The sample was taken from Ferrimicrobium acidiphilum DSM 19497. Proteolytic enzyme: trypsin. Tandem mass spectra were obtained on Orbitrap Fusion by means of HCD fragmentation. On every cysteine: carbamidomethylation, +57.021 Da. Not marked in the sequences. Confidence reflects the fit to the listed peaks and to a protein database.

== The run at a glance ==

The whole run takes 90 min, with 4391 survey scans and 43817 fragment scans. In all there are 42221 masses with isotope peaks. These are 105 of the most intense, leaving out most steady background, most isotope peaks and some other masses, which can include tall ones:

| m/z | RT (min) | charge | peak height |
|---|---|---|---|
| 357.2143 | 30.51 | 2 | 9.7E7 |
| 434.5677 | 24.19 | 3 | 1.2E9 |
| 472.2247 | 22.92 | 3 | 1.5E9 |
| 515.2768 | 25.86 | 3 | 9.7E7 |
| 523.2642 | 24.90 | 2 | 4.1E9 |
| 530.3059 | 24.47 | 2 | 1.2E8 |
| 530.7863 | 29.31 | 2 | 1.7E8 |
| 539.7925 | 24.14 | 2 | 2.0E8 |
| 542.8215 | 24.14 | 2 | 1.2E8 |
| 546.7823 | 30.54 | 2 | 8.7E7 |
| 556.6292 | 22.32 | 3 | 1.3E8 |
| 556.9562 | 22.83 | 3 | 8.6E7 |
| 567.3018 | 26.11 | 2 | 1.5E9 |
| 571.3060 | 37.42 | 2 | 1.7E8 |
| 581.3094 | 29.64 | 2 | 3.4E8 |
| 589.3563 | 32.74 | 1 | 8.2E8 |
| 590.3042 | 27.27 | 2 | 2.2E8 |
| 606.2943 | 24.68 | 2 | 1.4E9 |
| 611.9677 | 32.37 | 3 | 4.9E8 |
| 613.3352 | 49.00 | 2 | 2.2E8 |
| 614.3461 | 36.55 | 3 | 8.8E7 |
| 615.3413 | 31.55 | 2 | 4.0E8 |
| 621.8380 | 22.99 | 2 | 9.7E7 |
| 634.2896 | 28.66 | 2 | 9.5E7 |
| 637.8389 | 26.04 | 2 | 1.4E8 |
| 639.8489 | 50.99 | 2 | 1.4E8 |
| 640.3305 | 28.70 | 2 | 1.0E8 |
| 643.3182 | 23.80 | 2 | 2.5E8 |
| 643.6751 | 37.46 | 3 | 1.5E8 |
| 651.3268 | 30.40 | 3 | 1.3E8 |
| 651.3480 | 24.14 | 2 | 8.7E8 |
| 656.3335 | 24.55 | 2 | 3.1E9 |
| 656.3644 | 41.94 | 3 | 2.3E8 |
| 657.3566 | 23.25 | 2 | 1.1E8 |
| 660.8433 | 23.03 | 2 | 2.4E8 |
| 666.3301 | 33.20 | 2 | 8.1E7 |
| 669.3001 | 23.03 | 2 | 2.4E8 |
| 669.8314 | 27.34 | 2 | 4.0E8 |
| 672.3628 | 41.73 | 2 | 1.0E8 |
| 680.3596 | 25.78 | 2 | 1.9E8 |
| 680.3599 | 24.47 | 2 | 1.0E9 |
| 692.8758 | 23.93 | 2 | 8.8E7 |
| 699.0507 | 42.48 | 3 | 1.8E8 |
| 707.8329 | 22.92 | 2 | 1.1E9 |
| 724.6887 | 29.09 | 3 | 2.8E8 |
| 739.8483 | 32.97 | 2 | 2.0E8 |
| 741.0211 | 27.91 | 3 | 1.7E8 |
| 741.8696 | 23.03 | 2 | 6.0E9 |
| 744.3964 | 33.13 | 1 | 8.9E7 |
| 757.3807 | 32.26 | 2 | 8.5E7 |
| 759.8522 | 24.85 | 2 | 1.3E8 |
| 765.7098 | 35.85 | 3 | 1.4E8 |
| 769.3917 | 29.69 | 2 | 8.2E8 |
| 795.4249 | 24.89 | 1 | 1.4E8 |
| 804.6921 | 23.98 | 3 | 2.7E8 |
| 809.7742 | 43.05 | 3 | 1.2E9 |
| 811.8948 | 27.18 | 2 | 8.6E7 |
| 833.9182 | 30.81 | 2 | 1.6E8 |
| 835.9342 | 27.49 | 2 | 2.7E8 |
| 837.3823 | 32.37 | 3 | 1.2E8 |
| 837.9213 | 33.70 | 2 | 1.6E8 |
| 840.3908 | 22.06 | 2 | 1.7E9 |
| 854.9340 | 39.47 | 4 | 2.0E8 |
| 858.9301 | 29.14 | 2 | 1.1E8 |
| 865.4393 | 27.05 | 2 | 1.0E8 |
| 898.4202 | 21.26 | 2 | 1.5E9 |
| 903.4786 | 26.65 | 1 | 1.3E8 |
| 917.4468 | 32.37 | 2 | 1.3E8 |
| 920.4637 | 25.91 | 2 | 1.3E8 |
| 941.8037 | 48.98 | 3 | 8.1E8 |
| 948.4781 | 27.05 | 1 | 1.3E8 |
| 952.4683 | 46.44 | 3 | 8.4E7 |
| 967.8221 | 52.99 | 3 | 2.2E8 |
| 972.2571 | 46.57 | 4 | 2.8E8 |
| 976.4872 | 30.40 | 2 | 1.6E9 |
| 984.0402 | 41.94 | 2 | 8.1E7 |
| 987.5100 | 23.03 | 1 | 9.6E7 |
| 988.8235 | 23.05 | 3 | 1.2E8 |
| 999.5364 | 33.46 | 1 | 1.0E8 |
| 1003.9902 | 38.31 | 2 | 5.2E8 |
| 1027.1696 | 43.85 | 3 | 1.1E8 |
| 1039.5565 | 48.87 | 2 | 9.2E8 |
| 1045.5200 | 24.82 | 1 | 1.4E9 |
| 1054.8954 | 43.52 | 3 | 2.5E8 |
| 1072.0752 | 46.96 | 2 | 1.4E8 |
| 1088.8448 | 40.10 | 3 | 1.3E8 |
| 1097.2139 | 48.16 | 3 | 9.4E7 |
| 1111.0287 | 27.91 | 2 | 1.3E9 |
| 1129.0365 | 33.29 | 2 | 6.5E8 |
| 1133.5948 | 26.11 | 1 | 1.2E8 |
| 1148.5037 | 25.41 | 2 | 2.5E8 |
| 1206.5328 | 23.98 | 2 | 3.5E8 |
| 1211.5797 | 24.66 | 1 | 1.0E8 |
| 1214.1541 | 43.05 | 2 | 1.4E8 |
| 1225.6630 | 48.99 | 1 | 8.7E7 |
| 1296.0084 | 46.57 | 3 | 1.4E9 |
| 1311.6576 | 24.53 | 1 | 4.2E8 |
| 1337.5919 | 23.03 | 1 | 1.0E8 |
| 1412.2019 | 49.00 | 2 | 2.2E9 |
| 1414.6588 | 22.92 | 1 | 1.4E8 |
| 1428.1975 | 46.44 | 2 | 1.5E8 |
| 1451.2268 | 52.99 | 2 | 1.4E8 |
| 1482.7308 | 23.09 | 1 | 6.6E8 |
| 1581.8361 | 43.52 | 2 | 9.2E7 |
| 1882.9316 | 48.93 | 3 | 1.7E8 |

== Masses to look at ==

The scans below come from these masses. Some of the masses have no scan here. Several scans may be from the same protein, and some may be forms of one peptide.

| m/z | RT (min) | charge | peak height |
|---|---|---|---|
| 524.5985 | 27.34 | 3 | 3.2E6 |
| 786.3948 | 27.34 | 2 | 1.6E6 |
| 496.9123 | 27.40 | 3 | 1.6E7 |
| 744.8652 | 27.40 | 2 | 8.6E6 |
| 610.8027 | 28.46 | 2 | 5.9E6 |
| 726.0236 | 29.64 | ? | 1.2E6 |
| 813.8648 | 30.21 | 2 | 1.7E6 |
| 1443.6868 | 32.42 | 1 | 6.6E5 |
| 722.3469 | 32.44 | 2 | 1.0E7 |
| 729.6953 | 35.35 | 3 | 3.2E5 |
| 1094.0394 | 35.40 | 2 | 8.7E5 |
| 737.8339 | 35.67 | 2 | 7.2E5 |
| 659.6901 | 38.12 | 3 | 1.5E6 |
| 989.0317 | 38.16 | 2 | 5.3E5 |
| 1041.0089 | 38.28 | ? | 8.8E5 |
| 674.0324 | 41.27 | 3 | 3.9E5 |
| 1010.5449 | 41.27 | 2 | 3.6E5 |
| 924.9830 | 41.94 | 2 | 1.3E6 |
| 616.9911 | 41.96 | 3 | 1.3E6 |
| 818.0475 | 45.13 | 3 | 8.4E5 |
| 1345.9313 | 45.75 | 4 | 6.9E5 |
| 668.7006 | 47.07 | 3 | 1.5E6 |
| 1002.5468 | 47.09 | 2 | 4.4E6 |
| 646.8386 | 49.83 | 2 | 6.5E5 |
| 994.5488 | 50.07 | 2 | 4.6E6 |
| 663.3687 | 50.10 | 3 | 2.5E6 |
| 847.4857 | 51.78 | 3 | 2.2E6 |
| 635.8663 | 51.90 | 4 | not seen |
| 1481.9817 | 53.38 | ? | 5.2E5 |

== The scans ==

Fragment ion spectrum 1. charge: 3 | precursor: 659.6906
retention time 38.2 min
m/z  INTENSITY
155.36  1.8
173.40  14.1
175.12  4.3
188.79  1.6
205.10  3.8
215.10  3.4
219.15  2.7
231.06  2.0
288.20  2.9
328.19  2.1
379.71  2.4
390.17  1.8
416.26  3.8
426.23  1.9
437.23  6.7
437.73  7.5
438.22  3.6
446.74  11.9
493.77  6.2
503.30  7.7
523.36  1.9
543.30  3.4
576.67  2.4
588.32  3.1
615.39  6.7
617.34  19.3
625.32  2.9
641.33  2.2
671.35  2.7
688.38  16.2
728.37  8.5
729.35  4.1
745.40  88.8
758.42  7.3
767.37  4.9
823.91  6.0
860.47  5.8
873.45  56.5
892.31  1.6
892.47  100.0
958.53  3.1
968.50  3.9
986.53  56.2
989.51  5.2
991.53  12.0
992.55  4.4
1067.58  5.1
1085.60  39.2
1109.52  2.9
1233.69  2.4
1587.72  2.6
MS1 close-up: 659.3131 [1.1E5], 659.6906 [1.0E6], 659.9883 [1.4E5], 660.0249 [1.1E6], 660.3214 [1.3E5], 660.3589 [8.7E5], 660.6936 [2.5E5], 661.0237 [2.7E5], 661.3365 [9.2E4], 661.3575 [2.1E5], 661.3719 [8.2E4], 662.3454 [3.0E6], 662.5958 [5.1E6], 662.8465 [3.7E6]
Suggested sequence: KWTATAVDLVFGANSQLR - 99%
Annotation: y1 (175.12) | y2 (288.20) | y3 (416.26) | y4 (503.30) | y5 (617.34) | y6 (688.38) | y7 (745.40) | y8 (892.47) | y8++ (446.74) | y9 (991.53) | b5 (588.32) | b7 (758.42) | b7++ (379.71) | b8 (873.45) | b8++ (437.23) | b9 (986.53) | b9++ (493.77) | b10 (1085.60) | b10++ (543.30) | y6-NH3 (671.35) | y7-NH3 (728.37) | y8-H2O++ (437.73) | y8-NH3++ (438.22) | b10-H2O (1067.58) | int FG (205.10) | int VD (215.10) | int VDL (328.19)

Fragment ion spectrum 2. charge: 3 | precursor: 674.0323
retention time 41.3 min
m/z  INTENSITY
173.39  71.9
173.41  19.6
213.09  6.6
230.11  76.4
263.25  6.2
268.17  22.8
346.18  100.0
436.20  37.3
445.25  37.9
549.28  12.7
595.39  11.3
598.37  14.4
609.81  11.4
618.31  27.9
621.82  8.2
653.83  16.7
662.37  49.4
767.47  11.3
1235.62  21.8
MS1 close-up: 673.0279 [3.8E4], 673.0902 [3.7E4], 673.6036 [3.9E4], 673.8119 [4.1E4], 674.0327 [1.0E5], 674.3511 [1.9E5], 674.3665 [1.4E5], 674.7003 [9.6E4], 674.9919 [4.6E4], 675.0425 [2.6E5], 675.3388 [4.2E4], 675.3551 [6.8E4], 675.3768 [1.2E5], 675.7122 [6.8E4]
Suggested sequence: ATLLTLTAPEM[Oxidation]TVLLGGM[Oxidation]R - 90%
Annotation: y4 (436.20) | y5 (549.28) | y6 (662.37) | y11 (1235.62) | y11++ (618.31) | y12++ (653.83) | y6-CH4SO (598.37) | b3-H2O (268.17) | b6-H2O (595.39) | b8-H2O (767.47)

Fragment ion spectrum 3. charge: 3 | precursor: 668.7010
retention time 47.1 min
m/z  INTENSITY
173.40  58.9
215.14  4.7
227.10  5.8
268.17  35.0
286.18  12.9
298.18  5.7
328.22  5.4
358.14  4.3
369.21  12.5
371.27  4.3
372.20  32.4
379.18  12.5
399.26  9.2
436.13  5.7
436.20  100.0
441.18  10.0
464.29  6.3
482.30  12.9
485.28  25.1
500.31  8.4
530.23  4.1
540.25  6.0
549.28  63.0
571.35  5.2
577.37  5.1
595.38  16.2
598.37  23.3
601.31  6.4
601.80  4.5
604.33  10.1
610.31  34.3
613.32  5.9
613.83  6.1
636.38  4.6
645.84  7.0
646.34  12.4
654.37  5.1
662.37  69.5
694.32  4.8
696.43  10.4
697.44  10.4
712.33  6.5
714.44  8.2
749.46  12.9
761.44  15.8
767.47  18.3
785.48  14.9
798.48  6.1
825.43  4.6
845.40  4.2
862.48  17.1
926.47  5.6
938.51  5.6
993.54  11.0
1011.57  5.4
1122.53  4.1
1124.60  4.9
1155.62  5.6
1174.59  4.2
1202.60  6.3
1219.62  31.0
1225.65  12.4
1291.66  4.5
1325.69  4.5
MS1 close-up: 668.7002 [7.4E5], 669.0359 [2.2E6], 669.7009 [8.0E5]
Compared with scan 2, the neutral mass is about 15.99 Da lighter. The peaks in common include that scan's y4, y5 and y6. Moved by the same mass, divided by the ion's charge: scan 2's y11 to 1219.62, y11++ to 610.31, y12++ to 645.84.
Suggested sequence: ATLLTLTAPEMTVLLGGM[Oxidation]R - 99%
Annotation: y3 (379.18) | y4 (436.20) | y5 (549.28) | y6 (662.37) | y7 (761.44) | y8 (862.48) | y11 (1219.62) | y11++ (610.31) | y12++ (645.84) | b3 (286.18) | b4 (399.26) | b5 (500.31) | b7 (714.44) | b8 (785.48) | b10 (1011.57) | y4-CH4SO (372.20) | y5-CH4SO (485.28) | y6-CH4SO (598.37) | y7-CH4SO (697.44) | y8-CH4SO (798.48) | y11-CH4SO (1155.62) | y11-NH3 (1202.60) | y11-H2O++ (601.31) | y11-NH3++ (601.80) | b3-H2O (268.17) | b5-H2O (482.30) | b6-H2O (595.38) | b7-H2O (696.43) | b8-H2O (767.47) | b11-H2O (1124.60) | b12-H2O (1225.65) | a4 (371.27) | int TL (215.14) | int PE (227.10) | int TLL (328.22) | int PEM (358.14)

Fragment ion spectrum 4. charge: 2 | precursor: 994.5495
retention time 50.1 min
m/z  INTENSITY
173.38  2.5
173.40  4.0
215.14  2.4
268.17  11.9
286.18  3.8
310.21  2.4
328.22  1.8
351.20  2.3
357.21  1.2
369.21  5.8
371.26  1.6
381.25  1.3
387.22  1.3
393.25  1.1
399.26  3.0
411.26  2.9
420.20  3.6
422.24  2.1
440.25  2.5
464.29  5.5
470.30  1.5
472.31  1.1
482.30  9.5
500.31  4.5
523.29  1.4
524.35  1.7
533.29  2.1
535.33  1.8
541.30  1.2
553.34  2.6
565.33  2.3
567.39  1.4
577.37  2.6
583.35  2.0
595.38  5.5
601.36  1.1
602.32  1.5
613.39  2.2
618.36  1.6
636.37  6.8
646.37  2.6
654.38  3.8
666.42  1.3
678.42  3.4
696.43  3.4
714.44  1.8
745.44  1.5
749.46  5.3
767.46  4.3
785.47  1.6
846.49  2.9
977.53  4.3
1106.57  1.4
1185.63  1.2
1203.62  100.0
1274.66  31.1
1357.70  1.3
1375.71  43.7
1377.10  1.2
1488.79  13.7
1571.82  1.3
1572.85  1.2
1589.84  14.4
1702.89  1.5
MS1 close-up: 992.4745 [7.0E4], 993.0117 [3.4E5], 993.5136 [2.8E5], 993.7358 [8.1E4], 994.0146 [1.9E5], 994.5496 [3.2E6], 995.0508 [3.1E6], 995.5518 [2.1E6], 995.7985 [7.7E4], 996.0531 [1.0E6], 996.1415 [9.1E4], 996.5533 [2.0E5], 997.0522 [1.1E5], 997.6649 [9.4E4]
Compared with scan 3, the neutral mass is about 16.00 Da lighter. The peaks in common include that scan's b3, b4, b5, b7 and b8. Moved by the same mass: that scan's y4 to 420.20, y5 to 533.29, y6 to 646.37, y7 to 745.44, y8 to 846.49.
Suggested sequence: ATLLTLTAPEMTVLLGGMR - 99%
Annotation: y4 (420.20) | y5 (533.29) | y6 (646.37) | y7 (745.44) | y8 (846.49) | y9 (977.53) | y10 (1106.57) | y11 (1203.62) | y11++ (602.32) | y12 (1274.66) | y13 (1375.71) | y14 (1488.79) | y15 (1589.84) | b3 (286.18) | b4 (399.26) | b5 (500.31) | b6 (613.39) | b7 (714.44) | b8 (785.47) | y13-H2O (1357.70) | y15-H2O (1571.82) | b3-H2O (268.17) | b4-H2O (381.25) | b5-H2O (482.30) | b6-H2O (595.38) | b7-H2O (696.43) | b8-H2O (767.46) | a4 (371.26) | a5 (472.31) | int TL (215.14) | int TLL-H2O (310.21) | int TLL (328.22) | int TLTA (387.22)

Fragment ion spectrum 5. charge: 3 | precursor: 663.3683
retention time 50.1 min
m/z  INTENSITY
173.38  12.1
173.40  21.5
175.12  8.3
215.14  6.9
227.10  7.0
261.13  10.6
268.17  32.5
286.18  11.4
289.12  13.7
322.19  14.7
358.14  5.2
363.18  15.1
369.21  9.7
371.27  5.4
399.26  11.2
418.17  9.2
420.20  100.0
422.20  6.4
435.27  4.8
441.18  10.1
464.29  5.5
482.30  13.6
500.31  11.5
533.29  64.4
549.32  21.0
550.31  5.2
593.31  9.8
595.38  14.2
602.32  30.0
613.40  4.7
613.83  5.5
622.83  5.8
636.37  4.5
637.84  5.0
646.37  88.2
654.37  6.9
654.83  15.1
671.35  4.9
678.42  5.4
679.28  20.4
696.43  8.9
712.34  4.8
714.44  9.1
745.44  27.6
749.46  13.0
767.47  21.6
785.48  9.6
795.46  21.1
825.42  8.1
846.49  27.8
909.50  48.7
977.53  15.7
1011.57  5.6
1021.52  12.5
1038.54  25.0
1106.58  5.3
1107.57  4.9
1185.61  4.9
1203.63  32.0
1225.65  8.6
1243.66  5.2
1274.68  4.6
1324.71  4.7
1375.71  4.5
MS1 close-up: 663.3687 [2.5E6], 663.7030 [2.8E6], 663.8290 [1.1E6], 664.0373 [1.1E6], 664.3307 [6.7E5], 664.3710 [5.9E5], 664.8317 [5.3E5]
Same neutral mass as scan 4, in a different charge state and at about the same time. Recurring here: scan 4's y5, y6, y7, y8, y9, y11, y11++ and y13.
Suggested sequence: ATLLTLTAPEMTVLLGGMR - 99%
Annotation: y1 (175.12) | y3 (363.18) | y4 (420.20) | y5 (533.29) | y6 (646.37) | y7 (745.44) | y8 (846.49) | y9 (977.53) | y11 (1203.63) | y11++ (602.32) | y12++ (637.84) | y13 (1375.71) | b3 (286.18) | b4 (399.26) | b5 (500.31) | b7 (714.44) | b8 (785.48) | b10 (1011.57) | b12 (1243.66) | y11-H2O (1185.61) | y11-H2O++ (593.31) | b3-H2O (268.17) | b5-H2O (482.30) | b6-H2O (595.38) | b7-H2O (696.43) | b8-H2O (767.47) | b12-H2O (1225.65) | a4 (371.27) | int TL (215.14) | int PE (227.10) | int PEM (358.14) | int PEMTVL (671.35)

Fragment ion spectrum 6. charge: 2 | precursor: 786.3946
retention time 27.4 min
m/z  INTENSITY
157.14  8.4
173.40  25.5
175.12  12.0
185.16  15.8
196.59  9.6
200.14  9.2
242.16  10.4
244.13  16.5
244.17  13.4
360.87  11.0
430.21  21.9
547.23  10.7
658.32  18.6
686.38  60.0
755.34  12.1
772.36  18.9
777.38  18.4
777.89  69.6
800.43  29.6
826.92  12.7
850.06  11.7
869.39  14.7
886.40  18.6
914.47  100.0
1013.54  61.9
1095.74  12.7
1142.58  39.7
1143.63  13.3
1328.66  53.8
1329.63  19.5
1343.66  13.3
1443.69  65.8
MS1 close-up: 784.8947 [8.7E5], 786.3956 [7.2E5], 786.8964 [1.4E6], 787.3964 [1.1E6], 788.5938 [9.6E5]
Suggested sequence: KDWEVNNPTELAR - 99%
Annotation: y1 (175.12) | y6 (686.38) | y7 (800.43) | y8 (914.47) | y9 (1013.54) | y10 (1142.58) | y11 (1328.66) | y12 (1443.69) | b2 (244.13) | b3 (430.21) | b5 (658.32) | b6 (772.36) | b7 (886.40) | b6-NH3 (755.34) | b7-NH3 (869.39) | parent-NH3++ (777.89)

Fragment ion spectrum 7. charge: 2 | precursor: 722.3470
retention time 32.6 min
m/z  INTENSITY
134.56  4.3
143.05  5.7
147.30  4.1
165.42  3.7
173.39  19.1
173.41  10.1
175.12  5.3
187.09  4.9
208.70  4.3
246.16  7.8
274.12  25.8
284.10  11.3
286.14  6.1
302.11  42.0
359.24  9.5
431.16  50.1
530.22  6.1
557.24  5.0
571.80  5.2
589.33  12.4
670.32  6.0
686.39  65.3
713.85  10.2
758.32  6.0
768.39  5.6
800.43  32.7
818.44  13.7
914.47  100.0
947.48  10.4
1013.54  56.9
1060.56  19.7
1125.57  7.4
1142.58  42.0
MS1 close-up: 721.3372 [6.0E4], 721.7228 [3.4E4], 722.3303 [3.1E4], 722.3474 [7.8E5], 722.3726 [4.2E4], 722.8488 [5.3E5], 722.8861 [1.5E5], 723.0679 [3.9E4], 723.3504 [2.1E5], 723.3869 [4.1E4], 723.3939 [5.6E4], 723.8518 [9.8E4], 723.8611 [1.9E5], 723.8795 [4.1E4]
Relative to scan 6, the neutral mass is about 128.10 Da lighter. Recurring here: that scan's y1, y6, y7, y8, y9 and y10. Moved by the same mass: that scan's b3 to 302.11 (b2 here), b5 to 530.22 (b4 here).
Suggested sequence: DWEVNNPTELAR - 99%
Annotation: y1 (175.12) | y2 (246.16) | y3 (359.24) | y5 (589.33) | y6 (686.39) | y7 (800.43) | y8 (914.47) | y9 (1013.54) | y10 (1142.58) | y10++ (571.80) | b2 (302.11) | b3 (431.16) | b4 (530.22) | y10-NH3 (1125.57) | b2-H2O (284.10) | a2 (274.12)

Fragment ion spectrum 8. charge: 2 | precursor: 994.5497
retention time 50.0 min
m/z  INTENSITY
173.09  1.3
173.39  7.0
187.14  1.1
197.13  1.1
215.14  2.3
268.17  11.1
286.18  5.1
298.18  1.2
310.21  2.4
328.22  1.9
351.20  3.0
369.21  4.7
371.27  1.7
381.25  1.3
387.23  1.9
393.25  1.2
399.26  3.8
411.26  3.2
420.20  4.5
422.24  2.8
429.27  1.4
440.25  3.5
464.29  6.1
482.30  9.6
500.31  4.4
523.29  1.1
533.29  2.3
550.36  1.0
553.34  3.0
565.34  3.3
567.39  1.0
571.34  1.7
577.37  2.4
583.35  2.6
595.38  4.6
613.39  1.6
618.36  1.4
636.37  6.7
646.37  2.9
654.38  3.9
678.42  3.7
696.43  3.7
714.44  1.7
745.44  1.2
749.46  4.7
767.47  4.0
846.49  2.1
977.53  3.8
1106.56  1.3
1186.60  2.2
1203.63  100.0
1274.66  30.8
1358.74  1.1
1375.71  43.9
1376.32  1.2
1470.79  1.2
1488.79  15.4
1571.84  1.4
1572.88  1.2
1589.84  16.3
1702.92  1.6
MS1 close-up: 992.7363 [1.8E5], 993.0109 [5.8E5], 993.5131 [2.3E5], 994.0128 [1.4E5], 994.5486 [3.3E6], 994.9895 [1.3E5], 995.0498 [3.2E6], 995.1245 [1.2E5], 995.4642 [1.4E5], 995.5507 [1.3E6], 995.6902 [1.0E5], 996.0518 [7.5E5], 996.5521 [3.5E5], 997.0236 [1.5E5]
The same precursor as scan 4 and at about the same time. The peaks in common include that scan's y8, y9, y10, y11, y12, y13, y14 and y15.
Suggested sequence: ATLLTLTAPEMTVLLGGMR - 99%
Annotation: y4 (420.20) | y5 (533.29) | y6 (646.37) | y7 (745.44) | y8 (846.49) | y9 (977.53) | y10 (1106.56) | y11 (1203.63) | y12 (1274.66) | y13 (1375.71) | y14 (1488.79) | y15 (1589.84) | y16 (1702.92) | b2 (173.09) | b3 (286.18) | b4 (399.26) | b5 (500.31) | b6 (613.39) | b7 (714.44) | y11-NH3 (1186.60) | y14-H2O (1470.79) | y15-H2O (1571.84) | b3-H2O (268.17) | b4-H2O (381.25) | b5-H2O (482.30) | b6-H2O (595.38) | b7-H2O (696.43) | b8-H2O (767.47) | a4 (371.27) | int TL-CO (187.14) | int TL-H2O (197.13) | int TL (215.14) | int TLL-H2O (310.21) | int TLL (328.22) | int TLTA (387.23) | int TLLT (429.27)

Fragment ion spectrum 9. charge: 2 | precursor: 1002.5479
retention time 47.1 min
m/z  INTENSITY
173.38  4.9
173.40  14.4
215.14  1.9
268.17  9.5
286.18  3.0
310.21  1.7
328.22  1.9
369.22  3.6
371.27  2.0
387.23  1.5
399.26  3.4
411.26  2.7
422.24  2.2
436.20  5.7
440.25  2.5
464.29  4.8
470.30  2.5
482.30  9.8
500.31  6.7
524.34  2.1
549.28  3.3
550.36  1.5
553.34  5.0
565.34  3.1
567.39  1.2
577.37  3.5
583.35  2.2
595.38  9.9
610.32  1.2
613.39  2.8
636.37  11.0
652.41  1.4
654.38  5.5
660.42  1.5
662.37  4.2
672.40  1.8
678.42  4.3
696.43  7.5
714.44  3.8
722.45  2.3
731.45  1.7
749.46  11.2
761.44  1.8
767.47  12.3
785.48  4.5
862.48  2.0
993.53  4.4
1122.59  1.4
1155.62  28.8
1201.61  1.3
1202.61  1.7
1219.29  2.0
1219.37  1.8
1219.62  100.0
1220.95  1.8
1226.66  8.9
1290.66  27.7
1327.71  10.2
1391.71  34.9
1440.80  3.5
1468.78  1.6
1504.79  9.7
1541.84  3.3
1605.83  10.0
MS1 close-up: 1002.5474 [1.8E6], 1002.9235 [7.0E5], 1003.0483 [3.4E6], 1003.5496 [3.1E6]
The same neutral mass as scan 3, at another charge and at about the same time. Recurring here: that scan's b8, y4, y5, y6, y7, y8, y11 and y11++.
Suggested sequence: ATLLTLTAPEMTVLLGGM[Oxidation]R - 99%
Annotation: y4 (436.20) | y5 (549.28) | y6 (662.37) | y7 (761.44) | y8 (862.48) | y9 (993.53) | y11 (1219.62) | y11++ (610.32) | y12 (1290.66) | y13 (1391.71) | y14 (1504.79) | y15 (1605.83) | b3 (286.18) | b4 (399.26) | b5 (500.31) | b6 (613.39) | b7 (714.44) | b8 (785.48) | y11-CH4SO (1155.62) | y11-H2O (1201.61) | y11-NH3 (1202.61) | y12-CH4SO (1226.66) | y13-CH4SO (1327.71) | y14-CH4SO (1440.80) | y15-CH4SO (1541.84) | b3-H2O (268.17) | b5-H2O (482.30) | b6-H2O (595.38) | b7-H2O (696.43) | b8-H2O (767.47) | a4 (371.27) | int TL (215.14) | int TLL-H2O (310.21) | int TLL (328.22) | int TLTA (387.23)

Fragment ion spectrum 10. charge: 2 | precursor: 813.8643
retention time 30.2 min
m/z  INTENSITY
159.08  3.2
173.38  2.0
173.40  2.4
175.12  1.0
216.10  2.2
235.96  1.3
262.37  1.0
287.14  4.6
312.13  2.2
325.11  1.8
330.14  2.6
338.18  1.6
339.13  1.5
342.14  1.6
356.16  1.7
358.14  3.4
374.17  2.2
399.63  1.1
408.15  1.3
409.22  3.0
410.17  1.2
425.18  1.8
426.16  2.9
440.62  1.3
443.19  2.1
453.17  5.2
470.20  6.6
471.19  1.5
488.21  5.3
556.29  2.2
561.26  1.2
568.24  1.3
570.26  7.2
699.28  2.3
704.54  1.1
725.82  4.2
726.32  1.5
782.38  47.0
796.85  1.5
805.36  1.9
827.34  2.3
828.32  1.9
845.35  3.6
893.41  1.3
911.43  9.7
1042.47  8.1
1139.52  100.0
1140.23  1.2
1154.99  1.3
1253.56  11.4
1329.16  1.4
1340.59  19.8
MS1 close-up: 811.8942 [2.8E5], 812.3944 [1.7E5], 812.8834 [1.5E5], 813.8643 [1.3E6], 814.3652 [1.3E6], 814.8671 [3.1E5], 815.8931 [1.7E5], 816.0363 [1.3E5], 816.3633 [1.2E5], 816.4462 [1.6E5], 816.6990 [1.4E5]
Suggested sequence: SAQSNPMEPEFAYR - 99%
Annotation: y1 (175.12) | y2 (338.18) | y3 (409.22) | y4 (556.29) | y6 (782.38) | y7 (911.43) | y8 (1042.47) | y9 (1139.52) | y9++ (570.26) | y10 (1253.56) | y11 (1340.59) | b2 (159.08) | b3 (287.14) | b4 (374.17) | b5 (488.21) | b8 (845.35) | y7-H2O (893.41) | y9-H2O++ (561.26) | y12-H2O++ (725.82) | y12-NH3++ (726.32) | b4-H2O (356.16) | b5-H2O (470.20) | b5-NH3 (471.19) | b7-NH3 (699.28) | b8-H2O (827.34) | b8-NH3 (828.32) | int QS (216.10) | int QSN-H2O (312.13) | int QSN (330.14) | int PME (358.14)

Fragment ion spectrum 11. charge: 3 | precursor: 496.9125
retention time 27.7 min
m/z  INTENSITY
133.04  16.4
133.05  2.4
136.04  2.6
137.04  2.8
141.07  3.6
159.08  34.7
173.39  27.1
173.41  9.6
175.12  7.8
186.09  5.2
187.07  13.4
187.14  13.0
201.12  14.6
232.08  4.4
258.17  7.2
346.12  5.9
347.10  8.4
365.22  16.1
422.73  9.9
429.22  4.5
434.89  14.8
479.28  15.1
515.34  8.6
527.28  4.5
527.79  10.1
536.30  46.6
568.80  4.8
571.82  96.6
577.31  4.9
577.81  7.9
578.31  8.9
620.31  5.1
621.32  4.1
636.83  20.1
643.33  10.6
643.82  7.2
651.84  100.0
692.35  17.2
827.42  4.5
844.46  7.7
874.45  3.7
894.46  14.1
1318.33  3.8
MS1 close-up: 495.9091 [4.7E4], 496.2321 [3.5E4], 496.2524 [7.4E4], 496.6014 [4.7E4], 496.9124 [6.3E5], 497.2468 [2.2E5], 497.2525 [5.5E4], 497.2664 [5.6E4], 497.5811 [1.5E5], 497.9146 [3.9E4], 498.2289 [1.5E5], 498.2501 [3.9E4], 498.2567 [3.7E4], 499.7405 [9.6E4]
Suggested sequence: DACANLDVDALRR - 99%
Annotation: y1 (175.12) | y4 (515.34) | y4++ (258.17) | y6++ (365.22) | y7 (844.46) | y7++ (422.73) | y8++ (479.28) | y9++ (536.30) | y10++ (571.82) | y11++ (651.84) | y11+++ (434.89) | b2 (187.07) | b3 (347.10) | y9-NH3++ (527.79) | y11-NH3++ (643.33) | a2 (159.08) | int AN (186.09) | int AC (232.08) | int CAN (346.12) | immonium C(cam) (133.04)

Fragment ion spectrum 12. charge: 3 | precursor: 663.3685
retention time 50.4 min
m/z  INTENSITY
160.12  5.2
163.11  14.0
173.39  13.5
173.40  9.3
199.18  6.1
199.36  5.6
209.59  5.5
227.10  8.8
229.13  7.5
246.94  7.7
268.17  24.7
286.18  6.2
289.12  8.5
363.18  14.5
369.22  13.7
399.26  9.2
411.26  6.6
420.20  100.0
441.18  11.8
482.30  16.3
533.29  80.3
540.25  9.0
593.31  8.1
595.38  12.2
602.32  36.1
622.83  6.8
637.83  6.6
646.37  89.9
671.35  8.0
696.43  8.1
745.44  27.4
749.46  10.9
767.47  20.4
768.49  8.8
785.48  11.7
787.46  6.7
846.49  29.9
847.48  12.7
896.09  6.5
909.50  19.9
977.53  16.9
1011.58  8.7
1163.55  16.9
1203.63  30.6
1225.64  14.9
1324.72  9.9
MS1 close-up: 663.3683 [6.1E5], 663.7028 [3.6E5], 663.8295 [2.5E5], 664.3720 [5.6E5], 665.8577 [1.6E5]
The same precursor as scan 5 and at about the same time. Shared peaks include scan 5's y5, y6, y7, y8, y9, y11, y11++ and y12++.
Suggested sequence: ATLLTLTAPEMTVLLGGMR - 99%
Annotation: y3 (363.18) | y4 (420.20) | y5 (533.29) | y6 (646.37) | y7 (745.44) | y8 (846.49) | y9 (977.53) | y11 (1203.63) | y11++ (602.32) | y12++ (637.83) | b3 (286.18) | b4 (399.26) | b8 (785.48) | b10 (1011.58) | y11-H2O++ (593.31) | b3-H2O (268.17) | b5-H2O (482.30) | b6-H2O (595.38) | b7-H2O (696.43) | b8-H2O (767.47) | b13-H2O (1324.72) | int PE (227.10) | int PEMTVL (671.35)

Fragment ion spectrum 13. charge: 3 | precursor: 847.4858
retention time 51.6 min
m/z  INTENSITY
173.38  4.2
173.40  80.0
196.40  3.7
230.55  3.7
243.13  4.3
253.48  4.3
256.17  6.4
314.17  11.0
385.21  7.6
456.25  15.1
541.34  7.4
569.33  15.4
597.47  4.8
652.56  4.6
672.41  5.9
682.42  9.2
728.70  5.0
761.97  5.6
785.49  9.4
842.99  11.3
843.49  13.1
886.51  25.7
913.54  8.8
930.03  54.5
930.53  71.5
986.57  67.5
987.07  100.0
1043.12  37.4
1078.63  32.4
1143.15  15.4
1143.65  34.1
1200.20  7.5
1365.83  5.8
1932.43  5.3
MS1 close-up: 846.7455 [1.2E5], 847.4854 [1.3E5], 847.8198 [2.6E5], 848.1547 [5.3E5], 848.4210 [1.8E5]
Suggested sequence: AALEAILSSYRPELIQLAVLVDR - 99%
Annotation: y6 (672.41) | y7 (785.49) | y8 (913.54) | y14++ (842.99) | y15++ (886.51) | y16++ (930.03) | y17++ (986.57) | y18++ (1043.12) | y19++ (1078.63) | y20++ (1143.15) | b3 (256.17) | b4 (385.21) | b5 (456.25) | b6 (569.33) | b7 (682.42) | int LE (243.13) | y14++ isotope (843.49) | y16++ isotope (930.53) | y17++ isotope (987.07) | y20++ isotope (1143.65)

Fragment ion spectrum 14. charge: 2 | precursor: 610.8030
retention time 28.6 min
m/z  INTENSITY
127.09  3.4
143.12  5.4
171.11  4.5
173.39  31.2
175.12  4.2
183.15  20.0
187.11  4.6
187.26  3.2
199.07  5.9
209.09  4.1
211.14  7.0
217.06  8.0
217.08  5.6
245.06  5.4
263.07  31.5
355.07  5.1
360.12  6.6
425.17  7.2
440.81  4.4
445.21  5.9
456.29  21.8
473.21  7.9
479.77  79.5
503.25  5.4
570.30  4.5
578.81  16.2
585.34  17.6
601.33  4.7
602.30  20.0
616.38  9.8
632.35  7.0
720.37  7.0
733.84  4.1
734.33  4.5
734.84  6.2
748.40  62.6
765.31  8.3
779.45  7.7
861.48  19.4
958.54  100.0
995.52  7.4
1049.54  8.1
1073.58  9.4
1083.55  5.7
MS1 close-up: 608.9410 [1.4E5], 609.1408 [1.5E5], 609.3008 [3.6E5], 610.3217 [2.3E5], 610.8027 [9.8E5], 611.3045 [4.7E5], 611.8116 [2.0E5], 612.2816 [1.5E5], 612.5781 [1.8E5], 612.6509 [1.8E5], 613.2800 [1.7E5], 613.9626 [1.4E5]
Suggested sequence: M[Oxidation]DPIYEPIAR - 99%
Annotation: y1 (175.12) | y4 (456.29) | y5 (585.34) | y6 (748.40) | y7 (861.48) | y8 (958.54) | y8++ (479.77) | b2 (263.07) | b3 (360.12) | b4 (473.21) | b2-CH4SO (199.07) | b2-H2O (245.06) | a4 (445.21) | parent-CH4SO++ (578.81) | int PI-CO (183.15) | int PI (211.14) | int PIYE (503.25)

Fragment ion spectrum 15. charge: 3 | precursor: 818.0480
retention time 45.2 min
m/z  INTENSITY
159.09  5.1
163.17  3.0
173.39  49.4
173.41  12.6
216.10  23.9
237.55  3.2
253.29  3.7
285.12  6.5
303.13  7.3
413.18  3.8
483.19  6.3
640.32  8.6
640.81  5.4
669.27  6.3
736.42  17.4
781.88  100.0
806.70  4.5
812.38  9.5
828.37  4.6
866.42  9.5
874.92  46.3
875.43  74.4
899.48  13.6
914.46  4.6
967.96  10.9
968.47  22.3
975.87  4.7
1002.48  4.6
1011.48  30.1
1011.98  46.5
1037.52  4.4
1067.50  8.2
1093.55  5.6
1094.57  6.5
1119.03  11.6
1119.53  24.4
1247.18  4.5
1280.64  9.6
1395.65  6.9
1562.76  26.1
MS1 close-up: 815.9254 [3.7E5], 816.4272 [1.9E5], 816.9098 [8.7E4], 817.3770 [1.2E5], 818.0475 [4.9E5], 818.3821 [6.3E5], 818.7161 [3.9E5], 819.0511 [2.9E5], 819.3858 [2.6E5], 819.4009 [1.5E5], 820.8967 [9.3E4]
Suggested sequence: TNSQSWWPADWGHYGPFFIR - 99%
Annotation: y6 (736.42) | y7 (899.48) | y9 (1093.55) | y10++ (640.32) | y13 (1562.76) | y13++ (781.88) | y14++ (874.92) | y15++ (967.96) | y16++ (1011.48) | y18++ (1119.03) | b2 (216.10) | b3 (303.13) | y14-NH3++ (866.42) | y16-H2O++ (1002.48) | b3-H2O (285.12) | b4-H2O (413.18) | parent-NH3+++ (812.38) | immonium W (159.09) | y14++ isotope (875.43) | y15++ isotope (968.47) | y16++ isotope (1011.98) | y9 isotope (1094.57) | y18++ isotope (1119.53)

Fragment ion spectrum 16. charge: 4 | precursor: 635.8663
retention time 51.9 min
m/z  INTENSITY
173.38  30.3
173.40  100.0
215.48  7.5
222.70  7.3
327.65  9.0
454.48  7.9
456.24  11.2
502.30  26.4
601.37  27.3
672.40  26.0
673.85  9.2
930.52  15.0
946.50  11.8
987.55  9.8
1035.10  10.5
Suggested sequence: AALEAILSSYRPELIQLAVLVDR - 60%; or something else - 40%
Annotation: y4 (502.30) | y5 (601.37) | y6 (672.40) | b5 (456.24)

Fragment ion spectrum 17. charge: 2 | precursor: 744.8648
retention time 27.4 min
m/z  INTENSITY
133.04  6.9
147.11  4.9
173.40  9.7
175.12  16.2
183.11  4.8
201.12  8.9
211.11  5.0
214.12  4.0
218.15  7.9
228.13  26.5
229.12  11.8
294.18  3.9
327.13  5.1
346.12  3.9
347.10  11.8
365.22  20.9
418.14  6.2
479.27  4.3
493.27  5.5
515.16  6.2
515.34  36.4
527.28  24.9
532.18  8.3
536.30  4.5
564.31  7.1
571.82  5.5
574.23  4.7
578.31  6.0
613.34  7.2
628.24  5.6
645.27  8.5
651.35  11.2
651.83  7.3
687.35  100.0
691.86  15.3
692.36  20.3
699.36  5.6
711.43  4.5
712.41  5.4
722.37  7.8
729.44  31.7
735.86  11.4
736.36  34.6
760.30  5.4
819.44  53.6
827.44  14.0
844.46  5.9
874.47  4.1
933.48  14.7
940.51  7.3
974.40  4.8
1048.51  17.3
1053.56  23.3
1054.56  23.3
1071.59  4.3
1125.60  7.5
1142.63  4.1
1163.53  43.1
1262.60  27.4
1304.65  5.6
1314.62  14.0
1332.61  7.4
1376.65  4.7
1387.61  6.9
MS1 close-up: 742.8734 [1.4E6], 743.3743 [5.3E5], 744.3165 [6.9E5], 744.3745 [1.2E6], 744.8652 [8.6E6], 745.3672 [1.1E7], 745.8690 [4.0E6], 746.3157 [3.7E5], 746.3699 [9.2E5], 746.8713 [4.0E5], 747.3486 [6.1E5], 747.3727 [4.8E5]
The same neutral mass as scan 11, at another charge and at about the same time. Recurring here: scan 11's y1, y4, y6++, y7, y8++, y9++, y10++ and y11++.
Suggested sequence: DACANLDVDALRR - 99%
Annotation: y1 (175.12) | y4 (515.34) | y6 (729.44) | y6++ (365.22) | y7 (844.46) | y8++ (479.27) | y9 (1071.59) | y9++ (536.30) | y10 (1142.63) | y10++ (571.82) | y11++ (651.83) | y12++ (687.35) | b3 (347.10) | b4 (418.14) | b5 (532.18) | b6 (645.27) | b7 (760.30) | b9 (974.40) | b12 (1314.62) | y5-NH3 (613.34) | y6-H2O (711.43) | y6-NH3 (712.41) | y7-NH3 (827.44) | y8-NH3 (940.51) | y9-NH3 (1054.56) | y10-NH3 (1125.60) | b5-NH3 (515.16) | b6-NH3 (628.24) | parent-H2O++ (735.86) | parent-NH3++ (736.36) | int LD-CO (201.12) | int LD (229.12) | int CAN (346.12) | immonium C(cam) (133.04)
Probable co-eluting peptide: INVDDNPASAQAFK (2+), giving y1 (147.11) | b2 (228.13) | y2 (294.18) | y4 (493.27) | y5 (564.31) | y6 (651.35) | y8 (819.44) | y9 (933.48) | y10 (1048.51) | y11 (1163.53) | y12 (1262.60) | y13 (1376.65)

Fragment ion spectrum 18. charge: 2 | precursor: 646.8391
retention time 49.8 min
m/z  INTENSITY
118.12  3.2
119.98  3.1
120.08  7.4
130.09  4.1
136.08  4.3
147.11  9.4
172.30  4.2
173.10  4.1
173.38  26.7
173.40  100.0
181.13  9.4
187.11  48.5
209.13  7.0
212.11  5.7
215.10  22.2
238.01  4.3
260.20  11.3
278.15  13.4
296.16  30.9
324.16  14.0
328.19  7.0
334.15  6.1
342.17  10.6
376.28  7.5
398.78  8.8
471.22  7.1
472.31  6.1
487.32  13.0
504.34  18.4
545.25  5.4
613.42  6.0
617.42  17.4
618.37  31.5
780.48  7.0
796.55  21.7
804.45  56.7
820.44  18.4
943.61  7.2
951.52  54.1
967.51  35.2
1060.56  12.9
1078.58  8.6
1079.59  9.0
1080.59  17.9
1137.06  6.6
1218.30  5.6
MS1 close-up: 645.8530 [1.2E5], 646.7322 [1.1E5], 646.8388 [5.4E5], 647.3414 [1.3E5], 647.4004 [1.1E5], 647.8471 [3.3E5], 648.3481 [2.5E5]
Suggested sequence: no confident match

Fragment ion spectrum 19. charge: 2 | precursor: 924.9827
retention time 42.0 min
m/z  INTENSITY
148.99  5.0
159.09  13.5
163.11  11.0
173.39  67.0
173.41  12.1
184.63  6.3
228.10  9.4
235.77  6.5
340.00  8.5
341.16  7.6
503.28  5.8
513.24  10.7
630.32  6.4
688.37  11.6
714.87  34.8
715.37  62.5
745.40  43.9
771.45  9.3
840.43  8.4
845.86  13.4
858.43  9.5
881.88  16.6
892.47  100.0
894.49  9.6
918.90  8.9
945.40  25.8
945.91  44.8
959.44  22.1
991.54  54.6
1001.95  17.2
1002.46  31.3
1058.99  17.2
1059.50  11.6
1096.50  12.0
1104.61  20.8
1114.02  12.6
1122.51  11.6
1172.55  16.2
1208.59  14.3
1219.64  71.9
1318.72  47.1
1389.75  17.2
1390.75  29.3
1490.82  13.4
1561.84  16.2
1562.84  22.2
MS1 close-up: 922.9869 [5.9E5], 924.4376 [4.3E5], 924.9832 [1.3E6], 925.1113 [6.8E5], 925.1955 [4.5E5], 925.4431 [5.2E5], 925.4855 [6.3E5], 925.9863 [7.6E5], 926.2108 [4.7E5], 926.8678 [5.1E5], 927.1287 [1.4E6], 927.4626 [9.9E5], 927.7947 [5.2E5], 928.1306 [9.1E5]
Compared with scan 1, the neutral mass is about 128.10 Da lighter. The peaks in common include that scan's y4, y6, y7, y8 and y9. Moved by the same mass: that scan's b7 to 630.32 (b6 here), b9 to 858.43 (b8 here).
Suggested sequence: WTATAVDLVFGANSQLR - 99%
Annotation: y4 (503.28) | y6 (688.37) | y7 (745.40) | y8 (892.47) | y9 (991.54) | y10 (1104.61) | y11 (1219.64) | y12 (1318.72) | y13 (1389.75) | y14 (1490.82) | y15 (1561.84) | b6 (630.32) | b8 (858.43) | b3-H2O (341.16) | b5-H2O (513.24) | b8-H2O (840.43) | immonium W (159.09) | y15 isotope (1562.84)

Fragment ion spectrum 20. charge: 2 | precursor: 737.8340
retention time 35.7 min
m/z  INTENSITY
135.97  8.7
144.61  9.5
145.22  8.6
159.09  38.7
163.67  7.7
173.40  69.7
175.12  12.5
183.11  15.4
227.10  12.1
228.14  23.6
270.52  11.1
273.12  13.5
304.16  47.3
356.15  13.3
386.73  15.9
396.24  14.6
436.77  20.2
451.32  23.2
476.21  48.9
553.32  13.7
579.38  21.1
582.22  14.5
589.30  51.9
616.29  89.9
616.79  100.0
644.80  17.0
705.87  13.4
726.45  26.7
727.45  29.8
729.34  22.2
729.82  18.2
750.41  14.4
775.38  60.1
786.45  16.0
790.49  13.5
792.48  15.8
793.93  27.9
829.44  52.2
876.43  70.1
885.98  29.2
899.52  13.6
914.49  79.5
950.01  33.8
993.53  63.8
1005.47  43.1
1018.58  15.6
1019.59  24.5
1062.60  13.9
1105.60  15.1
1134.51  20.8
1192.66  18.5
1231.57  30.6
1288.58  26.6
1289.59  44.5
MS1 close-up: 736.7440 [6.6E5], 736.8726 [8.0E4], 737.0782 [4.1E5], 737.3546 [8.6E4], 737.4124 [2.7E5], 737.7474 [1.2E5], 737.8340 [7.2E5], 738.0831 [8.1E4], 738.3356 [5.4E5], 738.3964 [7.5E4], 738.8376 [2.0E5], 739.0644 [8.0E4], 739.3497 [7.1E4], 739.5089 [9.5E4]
Suggested sequence: WGPEETWLGDER - 99%
Annotation: y1 (175.12) | y2 (304.16) | y4 (476.21) | y5 (589.30) | y6 (775.38) | y7 (876.43) | y8 (1005.47) | y9 (1134.51) | y10 (1231.57) | y10++ (616.29) | y11 (1288.58) | y11++ (644.80) | int PEE (356.15) | immonium W (159.09) | y10++ isotope (616.79)

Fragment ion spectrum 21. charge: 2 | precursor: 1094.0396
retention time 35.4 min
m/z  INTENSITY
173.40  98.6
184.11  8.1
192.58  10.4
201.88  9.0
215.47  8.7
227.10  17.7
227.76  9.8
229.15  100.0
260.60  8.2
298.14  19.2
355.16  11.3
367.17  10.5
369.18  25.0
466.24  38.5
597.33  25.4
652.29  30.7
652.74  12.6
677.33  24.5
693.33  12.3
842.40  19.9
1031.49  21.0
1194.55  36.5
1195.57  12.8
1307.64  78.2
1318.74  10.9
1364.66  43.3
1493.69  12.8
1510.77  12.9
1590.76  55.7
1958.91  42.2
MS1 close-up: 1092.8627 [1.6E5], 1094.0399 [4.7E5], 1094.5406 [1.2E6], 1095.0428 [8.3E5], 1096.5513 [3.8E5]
Suggested sequence: THGAVPNPEQYIGPEPEAAPL - 90%
Annotation: y2 (229.15) | y6 (597.33) | b4 (367.17) | b5 (466.24) | b7 (677.33) | b10 (1031.49) | b11 (1194.55) | b12 (1307.64) | b13 (1364.66) | b15 (1590.76) | b19 (1958.91) | int PE (227.10) | int PEA (298.14) | int PEQ (355.16) | int PEAA (369.18)

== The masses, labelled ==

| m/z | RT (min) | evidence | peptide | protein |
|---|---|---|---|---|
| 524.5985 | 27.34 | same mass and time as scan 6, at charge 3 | KDWEVNNPTELAR | katG |
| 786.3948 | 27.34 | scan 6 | KDWEVNNPTELAR | katG |
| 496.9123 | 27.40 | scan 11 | DACANLDVDALRR | katG |
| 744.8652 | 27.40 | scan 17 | DACANLDVDALRR | katG |
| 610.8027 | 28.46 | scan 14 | M[Oxidation]DPIYEPIAR | katG |
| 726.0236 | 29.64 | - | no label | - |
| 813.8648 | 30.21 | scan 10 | SAQSNPMEPEFAYR | katG |
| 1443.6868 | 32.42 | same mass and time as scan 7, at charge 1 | DWEVNNPTELAR | katG |
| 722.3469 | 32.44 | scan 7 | DWEVNNPTELAR | katG |
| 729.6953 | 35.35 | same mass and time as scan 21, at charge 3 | THGAVPNPEQYIGPEPEAAPL | katG |
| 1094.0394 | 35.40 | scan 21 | THGAVPNPEQYIGPEPEAAPL | katG |
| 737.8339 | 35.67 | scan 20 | WGPEETWLGDER | katG |
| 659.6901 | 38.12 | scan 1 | KWTATAVDLVFGANSQLR | katG |
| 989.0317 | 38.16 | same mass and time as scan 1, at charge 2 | KWTATAVDLVFGANSQLR | katG |
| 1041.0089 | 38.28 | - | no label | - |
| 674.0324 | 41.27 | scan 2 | ATLLTLTAPEM[Oxidation]TVLLGGM[Oxidation]R | katG |
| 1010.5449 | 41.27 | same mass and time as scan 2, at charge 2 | ATLLTLTAPEM[Oxidation]TVLLGGM[Oxidation]R | katG |
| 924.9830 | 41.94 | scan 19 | WTATAVDLVFGANSQLR | katG |
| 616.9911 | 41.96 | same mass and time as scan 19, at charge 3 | WTATAVDLVFGANSQLR | katG |
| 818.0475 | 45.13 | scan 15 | TNSQSWWPADWGHYGPFFIR | katG |
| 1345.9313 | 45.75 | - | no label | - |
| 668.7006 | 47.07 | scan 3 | ATLLTLTAPEMTVLLGGM[Oxidation]R | katG |
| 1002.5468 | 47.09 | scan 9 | ATLLTLTAPEMTVLLGGM[Oxidation]R | katG |
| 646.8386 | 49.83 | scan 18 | no label | - |
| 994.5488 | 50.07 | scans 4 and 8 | ATLLTLTAPEMTVLLGGMR | katG |
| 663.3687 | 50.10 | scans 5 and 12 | ATLLTLTAPEMTVLLGGMR | katG |
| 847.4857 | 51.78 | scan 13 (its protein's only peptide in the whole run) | AALEAILSSYRPELIQLAVLVDR | pyrR (rests on one peptide) |
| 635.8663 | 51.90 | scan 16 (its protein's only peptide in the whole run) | AALEAILSSYRPELIQLAVLVDR (uncertain) | pyrR, if the peptide is right (rests on one peptide) |
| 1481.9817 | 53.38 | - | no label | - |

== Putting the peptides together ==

- Scans 1, 2, 3, 4, 5, 6, 7, 8, 9, 10, 11, 12, 14, 15, 17, 19, 20 and 21: 11 peptides of Catalase-peroxidase (katG, A0A0D8FQQ1). These scans cover residues 41-67, 74-93, 188-199, 265-285, 379-388, 496-508, 606-624 and 681-698 of its 733 residues.